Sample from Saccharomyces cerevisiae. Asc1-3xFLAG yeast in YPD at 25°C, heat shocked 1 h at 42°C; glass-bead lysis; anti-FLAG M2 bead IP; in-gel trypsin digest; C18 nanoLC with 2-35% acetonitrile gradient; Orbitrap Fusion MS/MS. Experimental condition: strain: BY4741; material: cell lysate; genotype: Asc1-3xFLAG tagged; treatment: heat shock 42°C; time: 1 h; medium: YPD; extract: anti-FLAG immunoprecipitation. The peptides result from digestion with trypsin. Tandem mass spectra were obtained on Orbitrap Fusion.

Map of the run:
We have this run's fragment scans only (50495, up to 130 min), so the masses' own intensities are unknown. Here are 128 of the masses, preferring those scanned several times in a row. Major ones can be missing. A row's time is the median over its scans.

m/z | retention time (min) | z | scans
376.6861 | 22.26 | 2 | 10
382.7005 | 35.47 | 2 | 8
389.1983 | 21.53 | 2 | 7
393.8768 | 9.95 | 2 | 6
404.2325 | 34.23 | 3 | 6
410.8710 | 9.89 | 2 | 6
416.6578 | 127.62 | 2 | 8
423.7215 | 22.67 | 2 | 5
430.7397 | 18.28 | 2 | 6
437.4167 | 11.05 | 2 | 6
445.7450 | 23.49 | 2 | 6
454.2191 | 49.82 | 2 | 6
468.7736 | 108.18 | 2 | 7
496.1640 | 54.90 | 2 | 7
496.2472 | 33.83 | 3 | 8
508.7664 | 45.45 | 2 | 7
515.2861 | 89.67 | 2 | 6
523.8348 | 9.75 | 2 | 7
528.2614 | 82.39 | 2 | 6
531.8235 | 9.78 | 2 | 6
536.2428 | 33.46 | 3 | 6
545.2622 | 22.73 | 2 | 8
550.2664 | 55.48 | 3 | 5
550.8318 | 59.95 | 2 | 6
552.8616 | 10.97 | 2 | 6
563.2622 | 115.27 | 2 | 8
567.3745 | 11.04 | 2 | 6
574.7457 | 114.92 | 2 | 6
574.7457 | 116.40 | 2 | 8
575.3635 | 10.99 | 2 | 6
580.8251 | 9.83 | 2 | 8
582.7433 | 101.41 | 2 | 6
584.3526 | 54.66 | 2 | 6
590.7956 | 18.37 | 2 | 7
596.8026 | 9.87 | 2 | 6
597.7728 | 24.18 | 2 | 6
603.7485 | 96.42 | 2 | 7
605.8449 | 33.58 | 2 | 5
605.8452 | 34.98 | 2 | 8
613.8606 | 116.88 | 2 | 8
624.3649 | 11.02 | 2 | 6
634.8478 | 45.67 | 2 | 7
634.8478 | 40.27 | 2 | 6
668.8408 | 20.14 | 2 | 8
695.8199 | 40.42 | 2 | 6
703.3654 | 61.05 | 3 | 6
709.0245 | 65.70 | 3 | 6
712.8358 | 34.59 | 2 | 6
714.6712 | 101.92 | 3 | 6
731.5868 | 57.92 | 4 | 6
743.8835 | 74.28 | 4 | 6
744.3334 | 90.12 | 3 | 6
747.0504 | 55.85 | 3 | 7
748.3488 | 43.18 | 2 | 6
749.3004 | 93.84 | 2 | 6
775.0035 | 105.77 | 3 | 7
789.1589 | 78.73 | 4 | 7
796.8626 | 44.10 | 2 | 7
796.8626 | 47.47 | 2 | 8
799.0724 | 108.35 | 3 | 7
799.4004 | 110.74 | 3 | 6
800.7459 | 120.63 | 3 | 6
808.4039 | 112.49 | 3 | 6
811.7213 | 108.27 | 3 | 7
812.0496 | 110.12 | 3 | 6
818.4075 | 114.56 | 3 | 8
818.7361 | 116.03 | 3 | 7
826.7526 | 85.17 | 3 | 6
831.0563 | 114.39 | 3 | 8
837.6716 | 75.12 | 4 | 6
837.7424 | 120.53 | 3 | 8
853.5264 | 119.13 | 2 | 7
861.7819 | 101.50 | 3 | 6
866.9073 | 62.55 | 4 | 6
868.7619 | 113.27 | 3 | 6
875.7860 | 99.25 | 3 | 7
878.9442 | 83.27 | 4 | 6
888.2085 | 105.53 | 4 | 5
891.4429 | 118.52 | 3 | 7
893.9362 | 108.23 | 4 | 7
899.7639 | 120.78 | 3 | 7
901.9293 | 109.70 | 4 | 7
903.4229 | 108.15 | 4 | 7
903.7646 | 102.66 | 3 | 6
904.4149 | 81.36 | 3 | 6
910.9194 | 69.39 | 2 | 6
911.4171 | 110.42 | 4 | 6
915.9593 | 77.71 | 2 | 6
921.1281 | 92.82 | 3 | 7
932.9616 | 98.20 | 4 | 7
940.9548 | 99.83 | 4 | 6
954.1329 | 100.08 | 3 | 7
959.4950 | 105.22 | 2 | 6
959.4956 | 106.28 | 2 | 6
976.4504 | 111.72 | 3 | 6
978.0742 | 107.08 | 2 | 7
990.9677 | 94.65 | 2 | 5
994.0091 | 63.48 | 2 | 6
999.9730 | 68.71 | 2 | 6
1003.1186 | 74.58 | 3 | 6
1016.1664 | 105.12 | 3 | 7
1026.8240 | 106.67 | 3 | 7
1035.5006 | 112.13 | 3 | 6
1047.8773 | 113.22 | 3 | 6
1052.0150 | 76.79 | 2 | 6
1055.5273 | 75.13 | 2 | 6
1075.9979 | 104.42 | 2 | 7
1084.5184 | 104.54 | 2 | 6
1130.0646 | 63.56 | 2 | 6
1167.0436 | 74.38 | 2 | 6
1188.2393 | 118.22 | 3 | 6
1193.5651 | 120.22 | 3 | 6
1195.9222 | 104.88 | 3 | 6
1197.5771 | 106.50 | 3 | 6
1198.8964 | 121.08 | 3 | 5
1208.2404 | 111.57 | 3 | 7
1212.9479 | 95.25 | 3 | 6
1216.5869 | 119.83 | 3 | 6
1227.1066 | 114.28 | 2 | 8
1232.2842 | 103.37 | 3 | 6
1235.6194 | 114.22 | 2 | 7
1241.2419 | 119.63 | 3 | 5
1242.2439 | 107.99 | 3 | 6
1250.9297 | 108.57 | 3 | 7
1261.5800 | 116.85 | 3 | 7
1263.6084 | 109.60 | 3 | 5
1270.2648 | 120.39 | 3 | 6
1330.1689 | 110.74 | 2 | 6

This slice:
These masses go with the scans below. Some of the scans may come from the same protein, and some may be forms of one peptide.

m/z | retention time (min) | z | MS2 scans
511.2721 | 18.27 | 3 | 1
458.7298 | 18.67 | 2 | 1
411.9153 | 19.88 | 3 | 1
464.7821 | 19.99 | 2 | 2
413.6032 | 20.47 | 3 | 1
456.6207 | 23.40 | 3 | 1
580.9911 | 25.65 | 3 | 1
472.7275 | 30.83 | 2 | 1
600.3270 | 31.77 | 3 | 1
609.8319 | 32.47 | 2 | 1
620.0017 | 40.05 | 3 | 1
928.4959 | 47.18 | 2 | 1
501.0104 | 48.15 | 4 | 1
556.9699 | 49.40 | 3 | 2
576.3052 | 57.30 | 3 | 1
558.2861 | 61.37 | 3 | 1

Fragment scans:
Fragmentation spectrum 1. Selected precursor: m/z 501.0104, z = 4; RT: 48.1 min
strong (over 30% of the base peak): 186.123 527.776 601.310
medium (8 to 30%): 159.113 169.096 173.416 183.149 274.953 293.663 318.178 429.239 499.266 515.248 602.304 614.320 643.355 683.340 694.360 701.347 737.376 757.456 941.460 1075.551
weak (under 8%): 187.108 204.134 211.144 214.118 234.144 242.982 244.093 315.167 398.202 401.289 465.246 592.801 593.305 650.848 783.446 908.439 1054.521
Candidates:
#1 AEKDAVSVFGFRTQFGGGK (almost certain)
Protein: Small ribosomal subunit protein eS24A (RPS24A, P0CX31)
Ion assignments: 186.123 [y2-H2O], 187.108 [y2-NH3], 204.134 [y2], 315.167 [int KDA], 318.178 [y4], 465.246 [y5], 499.266 [y9^2], 515.248 [b5], 527.776 [y10^2], 592.801 [y11-NH3^2], 593.305 [y6], 601.310 [y11^2], 614.320 [b6], 650.848 [y12^2], 683.340 [b7-H2O], 694.360 [y7], 701.347 [b7]

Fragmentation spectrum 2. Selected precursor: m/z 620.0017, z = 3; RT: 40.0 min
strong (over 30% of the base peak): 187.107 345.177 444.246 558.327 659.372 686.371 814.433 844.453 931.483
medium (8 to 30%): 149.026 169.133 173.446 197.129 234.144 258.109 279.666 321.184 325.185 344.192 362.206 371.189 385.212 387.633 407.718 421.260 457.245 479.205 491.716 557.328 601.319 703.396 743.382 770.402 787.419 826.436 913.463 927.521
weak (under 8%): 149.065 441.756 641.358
Candidates:
#1 ASK[Carboxymethyl]VLEQLSGQTPVQSK (more likely than not)
Protein: Large ribosomal subunit protein uL5A (RPL11A, P0C0W9) (or a close relative), if the peptide is right
Ion assignments: 169.133 [int PV-CO], 197.129 [int PV], 234.144 [y2], 258.109 [int EQ], 279.666 [y5^2], 321.184 [y6-H2O^2], 325.185 [int PVQ], 344.192 [y3-H2O], 345.177 [b3], 362.206 [y3], 385.212 [y7-H2O^2], 407.718 [b7^2], 444.246 [b4], 457.245 [y9-H2O^2], 557.328 [b5], 558.327 [y5], 641.358 [y6-H2O], 659.372 [y6], 686.371 [b6], 770.402 [y7-NH3], 814.433 [b7], 826.436 [y8-H2O], 844.453 [y8], 913.463 [y9-H2O], 927.521 [b8], 931.483 [y9]

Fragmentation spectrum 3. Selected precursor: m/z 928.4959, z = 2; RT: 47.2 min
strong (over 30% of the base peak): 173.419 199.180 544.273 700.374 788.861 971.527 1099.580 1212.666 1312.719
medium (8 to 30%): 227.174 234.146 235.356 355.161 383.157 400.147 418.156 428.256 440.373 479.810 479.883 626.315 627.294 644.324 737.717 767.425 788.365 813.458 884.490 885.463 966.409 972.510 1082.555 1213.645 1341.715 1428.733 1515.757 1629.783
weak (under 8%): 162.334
Candidates:
#1 IINSSEIQSAIRPAGQAT (almost certain)
Protein: Large ribosomal subunit protein uL4A (RPL4A, P10664) (or a close relative)
Ion assignments: 199.180 [a2], 227.174 [b2], 418.156 [int NSSE], 428.256 [b4], 544.273 [y6], 626.315 [b6-H2O], 627.294 [b6-NH3], 644.324 [b6], 700.374 [y7], 813.458 [y8], 884.490 [y9], 885.463 [b8], 971.527 [y10], 972.510 [b9], 1082.555 [y11-NH3], 1099.580 [y11], 1212.666 [y12], 1312.719 [b12], 1341.715 [y13], 1428.733 [y14], 1515.757 [y15]

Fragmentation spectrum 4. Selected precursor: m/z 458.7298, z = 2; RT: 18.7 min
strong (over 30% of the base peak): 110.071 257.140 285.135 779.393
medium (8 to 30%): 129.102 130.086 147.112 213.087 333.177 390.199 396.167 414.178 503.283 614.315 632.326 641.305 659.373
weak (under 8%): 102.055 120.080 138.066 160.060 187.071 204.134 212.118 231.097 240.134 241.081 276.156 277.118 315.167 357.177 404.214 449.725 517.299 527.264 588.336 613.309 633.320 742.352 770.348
Candidates:
#1 HFELGGEK (almost certain)
Protein: Large ribosomal subunit protein eL42A (RPL42A, P0CX27)
Ion assignments: 102.055 [imm E], 110.071 [imm H], 120.080 [imm F], 129.102 [y1-H2O], 130.086 [y1-NH3], 147.112 [y1], 187.071 [int GE], 257.140 [a2], 276.156 [y2], 277.118 [int FE], 285.135 [b2], 315.167 [y3-H2O], 333.177 [y3], 357.177 [int ELGG], 390.199 [y4], 396.167 [b3-H2O], 414.178 [b3], 449.725 [parent-H2O^2], 503.283 [y5], 527.264 [b4], 613.309 [a6], 614.315 [y6-H2O], 632.326 [y6], 641.305 [b6], 742.352 [a7], 770.348 [b7], 779.393 [y7]

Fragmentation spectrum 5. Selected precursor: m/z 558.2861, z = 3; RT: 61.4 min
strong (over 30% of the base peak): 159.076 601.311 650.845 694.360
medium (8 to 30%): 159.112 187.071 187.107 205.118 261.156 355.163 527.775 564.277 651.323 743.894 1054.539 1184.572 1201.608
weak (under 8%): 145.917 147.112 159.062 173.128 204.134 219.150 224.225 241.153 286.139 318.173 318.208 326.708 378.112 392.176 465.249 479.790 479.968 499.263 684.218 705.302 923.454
Against scan 1, the neutral mass is about 328.18 Da lighter. Recurring here: that scan's y2, y4, y5, y7, y9^2, y10^2, y11^2 and y12^2. Shifted by that mass: scan 1's b5 to 187.071 (b2 here), b6 to 286.139 (b3 here).
Candidates:
#1 DAVSVFGFRTQFGGGK (almost certain)
Protein: Small ribosomal subunit protein eS24A (RPS24A, P0CX31)
Ion assignments: 147.112 [y1], 159.076 [a2], 187.071 [b2], 187.107 [y2-NH3], 204.134 [y2], 261.156 [y3], 286.139 [b3], 318.173 [y4], 355.163 [b4-H2O], 465.249 [y5], 499.263 [y9^2], 527.775 [y10^2], 601.311 [y11^2], 650.845 [y12^2], 694.360 [y7], 743.894 [y14^2], 1054.539 [y10], 1184.572 [y11-NH3], 1201.608 [y11]

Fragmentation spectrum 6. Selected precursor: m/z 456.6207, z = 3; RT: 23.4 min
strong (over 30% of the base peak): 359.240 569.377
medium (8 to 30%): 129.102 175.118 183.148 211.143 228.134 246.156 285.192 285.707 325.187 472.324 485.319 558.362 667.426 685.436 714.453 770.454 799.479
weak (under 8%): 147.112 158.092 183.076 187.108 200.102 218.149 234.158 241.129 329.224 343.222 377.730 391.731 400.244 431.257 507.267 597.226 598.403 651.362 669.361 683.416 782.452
Candidates:
#1 TRKVISNPLLAR (almost certain)
Protein: Small ribosomal subunit protein eS24A (RPS24A, P0CX31)
Ion assignments: 158.092 [y1-NH3], 175.118 [y1], 183.148 [int PL-CO], 211.143 [int PL], 234.158 [b4-H2O^2], 241.129 [b2-NH3], 246.156 [y2], 285.192 [y5^2], 325.187 [int NPL], 343.222 [b6^2], 359.240 [y3], 391.731 [b7-NH3^2], 400.244 [b7^2], 472.324 [y4], 485.319 [b4], 569.377 [y5], 598.403 [b5], 667.426 [b6-H2O], 683.416 [y6], 685.436 [b6], 770.454 [y7], 782.452 [b7-NH3], 799.479 [b7]

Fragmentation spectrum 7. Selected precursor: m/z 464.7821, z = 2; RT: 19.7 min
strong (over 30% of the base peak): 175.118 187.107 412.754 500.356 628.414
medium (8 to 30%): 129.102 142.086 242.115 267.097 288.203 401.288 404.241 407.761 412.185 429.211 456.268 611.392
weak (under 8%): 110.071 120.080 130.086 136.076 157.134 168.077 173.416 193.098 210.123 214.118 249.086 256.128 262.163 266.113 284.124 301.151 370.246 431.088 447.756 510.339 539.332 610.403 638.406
Candidates:
#1 NK[Carboxymethyl]QVLLR (more likely than not)
Protein: Large ribosomal subunit protein uL4A (RPL4A, P10664) (or a close relative), if the peptide is right
Ion assignments: 175.118 [y1], 256.128 [b4-NH3^2], 284.124 [b2-NH3], 288.203 [y2], 301.151 [b2], 401.288 [y3], 407.761 [y6^2], 412.185 [b3-NH3], 429.211 [b3], 456.268 [parent-NH3^2], 500.356 [y4], 611.392 [y5-NH3], 628.414 [y5]

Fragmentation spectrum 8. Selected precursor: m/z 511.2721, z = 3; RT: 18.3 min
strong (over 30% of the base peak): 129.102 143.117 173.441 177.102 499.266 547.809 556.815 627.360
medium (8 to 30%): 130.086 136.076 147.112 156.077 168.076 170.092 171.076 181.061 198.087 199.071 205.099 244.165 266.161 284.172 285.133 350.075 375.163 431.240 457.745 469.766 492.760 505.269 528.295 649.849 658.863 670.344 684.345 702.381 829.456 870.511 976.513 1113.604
Candidates:
#1 QSGFGGQTK[Methyl]PVFHK (highly likely)
Protein: Large ribosomal subunit protein eL42A (RPL42A, P0CX27)
Ion assignments: 129.102 [y1-H2O], 130.086 [y1-NH3], 147.112 [y1], 177.102 [int GF-CO], 198.087 [b2-H2O], 199.071 [b2-NH3], 205.099 [int GF], 244.165 [int TK[Methyl]], 266.161 [y2-H2O], 284.172 [y2], 285.133 [int FH], 431.240 [y3], 505.269 [parent-H2O^3], 528.295 [y9^2], 547.809 [y10-H2O^2], 556.815 [y10^2], 627.360 [y5], 649.849 [y12-H2O^2], 658.863 [y12^2], 684.345 [b13-H2O^2], 702.381 [y13^2], 870.511 [y7]

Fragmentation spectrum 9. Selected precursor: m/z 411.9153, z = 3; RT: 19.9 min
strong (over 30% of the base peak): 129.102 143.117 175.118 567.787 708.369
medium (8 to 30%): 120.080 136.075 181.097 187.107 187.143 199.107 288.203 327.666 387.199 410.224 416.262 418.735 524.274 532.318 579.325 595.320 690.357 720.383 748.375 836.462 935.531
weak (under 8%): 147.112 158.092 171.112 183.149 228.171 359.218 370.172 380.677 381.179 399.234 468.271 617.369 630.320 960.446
Candidates:
#1 GLKVKEYQLR (almost certain)
Protein: Large ribosomal subunit protein uL5A (RPL11A, P0C0W9) (or a close relative)
Ion assignments: 136.075 [imm Y], 143.117 [a2], 158.092 [y1-NH3], 171.112 [b2], 175.118 [y1], 228.171 [int KV], 288.203 [y2], 399.234 [y3-NH3], 410.224 [y6-NH3^2], 416.262 [y3], 418.735 [y6^2], 468.271 [y7^2], 532.318 [y8^2], 579.325 [y4], 617.369 [parent^2], 690.357 [y5-H2O], 708.369 [y5], 836.462 [y6], 935.531 [y7]

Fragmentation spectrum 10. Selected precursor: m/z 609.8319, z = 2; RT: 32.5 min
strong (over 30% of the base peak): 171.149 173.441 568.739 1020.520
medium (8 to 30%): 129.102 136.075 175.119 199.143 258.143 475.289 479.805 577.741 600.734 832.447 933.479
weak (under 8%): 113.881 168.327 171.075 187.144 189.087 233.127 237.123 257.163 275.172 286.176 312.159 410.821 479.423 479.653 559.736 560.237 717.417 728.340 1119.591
Candidates:
#1 VVSTDLESIQK (almost certain)
Protein: Large ribosomal subunit protein uL4A (RPL4A, P10664) (or a close relative)
Ion assignments: 129.102 [y1-H2O], 171.075 [int ST-H2O], 171.149 [a2], 189.087 [int ST], 199.143 [b2], 257.163 [y2-H2O], 258.143 [y2-NH3], 275.172 [y2], 286.176 [b3], 475.289 [y4], 717.417 [y6], 832.447 [y7], 933.479 [y8], 1020.520 [y9], 1119.591 [y10]

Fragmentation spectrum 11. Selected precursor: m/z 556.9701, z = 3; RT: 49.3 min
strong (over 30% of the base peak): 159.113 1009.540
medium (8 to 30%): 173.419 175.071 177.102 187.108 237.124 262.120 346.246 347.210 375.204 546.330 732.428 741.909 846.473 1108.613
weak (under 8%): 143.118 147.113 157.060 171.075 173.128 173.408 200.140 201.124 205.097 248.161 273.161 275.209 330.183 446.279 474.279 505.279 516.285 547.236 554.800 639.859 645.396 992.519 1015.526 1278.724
Candidates:
#1 SVGFGLVYNSVAEAKK (almost certain)
Protein: Small ribosomal subunit protein eS24A (RPS24A, P0CX31)
Ion assignments: 147.113 [y1], 159.113 [a2], 177.102 [int GF-CO], 187.108 [b2], 200.140 [int AK], 205.097 [int GF], 262.120 [int GFG], 275.209 [y2], 346.246 [y3], 375.204 [int GFGL], 505.279 [y9^2], 546.330 [y5], 554.800 [y10^2], 639.859 [y12^2], 645.396 [y6], 732.428 [y7], 741.909 [y14^2], 846.473 [y8], 992.519 [y9-NH3], 1009.540 [y9], 1108.613 [y10], 1278.724 [y12]

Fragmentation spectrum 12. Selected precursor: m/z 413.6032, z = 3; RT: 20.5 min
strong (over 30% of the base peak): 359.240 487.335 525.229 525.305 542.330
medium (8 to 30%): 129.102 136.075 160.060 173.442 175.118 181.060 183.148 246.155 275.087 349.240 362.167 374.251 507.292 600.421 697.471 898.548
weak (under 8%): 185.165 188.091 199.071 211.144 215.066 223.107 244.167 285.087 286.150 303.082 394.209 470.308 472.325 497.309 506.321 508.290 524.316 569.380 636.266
Candidates:
#1 KVISNPLLARK (almost certain)
Protein: Small ribosomal subunit protein eS24A (RPS24A, P0CX31)
Ion assignments: 129.102 [y1-H2O], 211.144 [b2-NH3], 349.240 [y6^2], 374.251 [y3], 470.308 [y4-NH3], 487.335 [y4], 506.321 [y9^2], 524.316 [b5-H2O], 525.305 [b5-NH3], 542.330 [b5], 600.421 [y5], 697.471 [y6], 898.548 [y8]

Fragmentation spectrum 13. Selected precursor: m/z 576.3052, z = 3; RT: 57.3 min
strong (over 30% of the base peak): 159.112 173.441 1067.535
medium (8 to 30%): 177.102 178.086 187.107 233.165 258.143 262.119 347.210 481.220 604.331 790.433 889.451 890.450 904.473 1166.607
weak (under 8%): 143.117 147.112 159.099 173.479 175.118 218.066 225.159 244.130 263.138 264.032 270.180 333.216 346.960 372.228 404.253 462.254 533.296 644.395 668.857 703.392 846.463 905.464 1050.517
Relative to scan 11, this peptide measures about 58.01 Da heavier. Recurring here: scan 11's b2 and y1. Shifted by that mass: that scan's y2 to 333.216, y3 to 404.253, y5 to 604.331, y6 to 703.392, y7 to 790.433.
Candidates:
#1 SVGFGLVYNSVAEAK[Carboxymethyl]K (more likely than not)
Protein: Small ribosomal subunit protein eS24A (RPS24A, P0CX31), if the peptide is right
Ion assignments: 147.112 [y1], 159.112 [a2], 187.107 [b2], 244.130 [b3], 258.143 [y4-H2O^2], 262.119 [int GFG], 263.138 [int VY], 270.180 [int GLV], 333.216 [y2], 404.253 [y3], 533.296 [y4], 604.331 [y5], 668.857 [y12^2], 703.392 [y6], 790.433 [y7], 904.473 [y8], 1050.517 [y9-NH3], 1067.535 [y9], 1166.607 [y10]

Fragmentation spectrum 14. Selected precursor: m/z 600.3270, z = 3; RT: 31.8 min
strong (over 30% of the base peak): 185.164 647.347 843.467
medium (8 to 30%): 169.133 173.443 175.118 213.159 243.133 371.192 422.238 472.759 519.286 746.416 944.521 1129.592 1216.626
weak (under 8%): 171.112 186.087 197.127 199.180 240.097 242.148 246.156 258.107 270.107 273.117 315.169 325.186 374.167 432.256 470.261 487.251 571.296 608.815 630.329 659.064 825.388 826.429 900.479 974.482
Candidates:
#1 VLEQLSGQTPVQSK[Carboxymethyl]AR (more likely than not)
Protein: Large ribosomal subunit protein uL5A (RPL11A, P0C0W9) (or a close relative), if the peptide is right
Ion assignments: 169.133 [int PV-CO], 175.118 [y1], 185.164 [a2], 186.087 [int GQ], 197.127 [int PV], 213.159 [b2], 240.097 [int EQ-H2O], 242.148 [int QL], 243.133 [int LE], 246.156 [y2], 258.107 [int EQ], 273.117 [int SGQ], 315.169 [y5-H2O^2], 325.186 [int PVQ], 371.192 [int LEQ], 374.167 [int SGQT], 422.238 [y7^2], 432.256 [y3], 470.261 [b4], 472.759 [y8^2], 519.286 [y4], 608.815 [y11^2], 647.347 [y5], 746.416 [y6], 843.467 [y7], 944.521 [y8], 1129.592 [y10], 1216.626 [y11]

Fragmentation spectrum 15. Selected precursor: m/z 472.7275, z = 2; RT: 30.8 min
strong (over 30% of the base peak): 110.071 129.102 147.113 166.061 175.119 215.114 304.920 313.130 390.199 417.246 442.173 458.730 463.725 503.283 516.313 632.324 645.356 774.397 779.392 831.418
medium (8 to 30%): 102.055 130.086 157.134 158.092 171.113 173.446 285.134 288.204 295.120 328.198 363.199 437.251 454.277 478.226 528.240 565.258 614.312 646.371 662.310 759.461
Compared with scan 4, the neutral mass is about 28.00 Da heavier. The peaks in common include that scan's y1, y4, y5, y6 and y7. Moved by the same mass: that scan's b2 to 313.130, b3 to 442.173.
Candidates:
#1 [Formyl]-HFELGGEK (highly likely)
Protein: Large ribosomal subunit protein eL42A (RPL42A, P0CX27)
Ion assignments: 102.055 [imm E], 110.071 [imm H], 129.102 [y1-H2O], 130.086 [y1-NH3], 147.113 [y1], 166.061 [b1], 285.134 [a2], 295.120 [b2-H2O], 313.130 [b2], 390.199 [y4], 442.173 [b3], 463.725 [parent-H2O^2], 503.283 [y5], 614.312 [y6-H2O], 632.324 [y6], 779.392 [y7]

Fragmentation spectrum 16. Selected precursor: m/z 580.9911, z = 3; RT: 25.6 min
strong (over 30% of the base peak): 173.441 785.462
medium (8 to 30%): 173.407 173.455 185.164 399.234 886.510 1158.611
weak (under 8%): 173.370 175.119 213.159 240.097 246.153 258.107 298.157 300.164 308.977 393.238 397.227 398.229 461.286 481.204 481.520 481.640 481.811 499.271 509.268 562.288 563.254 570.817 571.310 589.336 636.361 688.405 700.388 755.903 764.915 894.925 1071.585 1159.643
Candidates:
#1 VLEQLSGQTPVQSKAR (almost certain)
Protein: Large ribosomal subunit protein uL5A (RPL11A, P0C0W9) (or a close relative)
Ion assignments: 175.119 [y1], 185.164 [a2], 213.159 [b2], 240.097 [int EQ-H2O], 246.153 [y2], 258.107 [int EQ], 393.238 [y7^2], 461.286 [y4], 499.271 [y9-NH3^2], 570.817 [y11-H2O^2], 571.310 [y11-NH3^2], 589.336 [y5], 636.361 [y12^2], 688.405 [y6], 700.388 [y13^2], 755.903 [y14-H2O^2], 764.915 [y14^2], 785.462 [y7], 886.510 [y8], 1071.585 [y10], 1158.611 [y11]

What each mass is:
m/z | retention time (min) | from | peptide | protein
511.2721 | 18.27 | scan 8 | QSGFGGQTK[Methyl]PVFHK | RPL42A
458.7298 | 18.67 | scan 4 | HFELGGEK | RPL42A
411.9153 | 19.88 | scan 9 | GLKVKEYQLR | RPL11A (or a close relative)
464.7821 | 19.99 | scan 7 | NK[Carboxymethyl]QVLLR (uncertain) | RPL4A (or a close relative), if the peptide is right
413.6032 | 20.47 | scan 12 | KVISNPLLARK | RPS24A
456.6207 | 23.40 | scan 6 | TRKVISNPLLAR | RPS24A
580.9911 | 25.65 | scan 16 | VLEQLSGQTPVQSKAR | RPL11A (or a close relative)
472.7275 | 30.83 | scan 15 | [Formyl]-HFELGGEK | RPL42A
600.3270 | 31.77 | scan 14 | VLEQLSGQTPVQSK[Carboxymethyl]AR (uncertain) | RPL11A (or a close relative), if the peptide is right
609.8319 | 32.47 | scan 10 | VVSTDLESIQK | RPL4A (or a close relative)
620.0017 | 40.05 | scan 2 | ASK[Carboxymethyl]VLEQLSGQTPVQSK (uncertain) | RPL11A (or a close relative), if the peptide is right
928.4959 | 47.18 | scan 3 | IINSSEIQSAIRPAGQAT | RPL4A (or a close relative)
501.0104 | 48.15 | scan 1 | AEKDAVSVFGFRTQFGGGK | RPS24A
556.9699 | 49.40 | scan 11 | SVGFGLVYNSVAEAKK | RPS24A
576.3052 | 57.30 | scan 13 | SVGFGLVYNSVAEAK[Carboxymethyl]K (uncertain) | RPS24A, if the peptide is right
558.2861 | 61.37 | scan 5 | DAVSVFGFRTQFGGGK | RPS24A

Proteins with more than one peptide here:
- Scans 1, 5, 6, 11 and 12: 5 peptides of Small ribosomal subunit protein eS24A (RPS24A, P0CX31). These scans cover residues 9-21 and 50-84 of its 135 residues. Scan 13 may belong here too.
- Scans 3 and 10: 2 peptides of Large ribosomal subunit protein uL4A (RPL4A, P10664). These scans cover residues 151-161 and 289-306 of its 362 residues. Each could also come from a close relative. Scan 7 may belong here too.
- Scans 4, 8 and 15: 2 peptides of Large ribosomal subunit protein eL42A (RPL42A, P0CX27). These scans cover residues 47-60 and 90-97 of its 106 residues.
- Scans 9 and 16: 2 peptides of Large ribosomal subunit protein uL5A (RPL11A, P0C0W9). These scans cover residues 36-51 and 83-92 of its 174 residues. Each could also come from a close relative. Scans 2 and 14 may belong here too.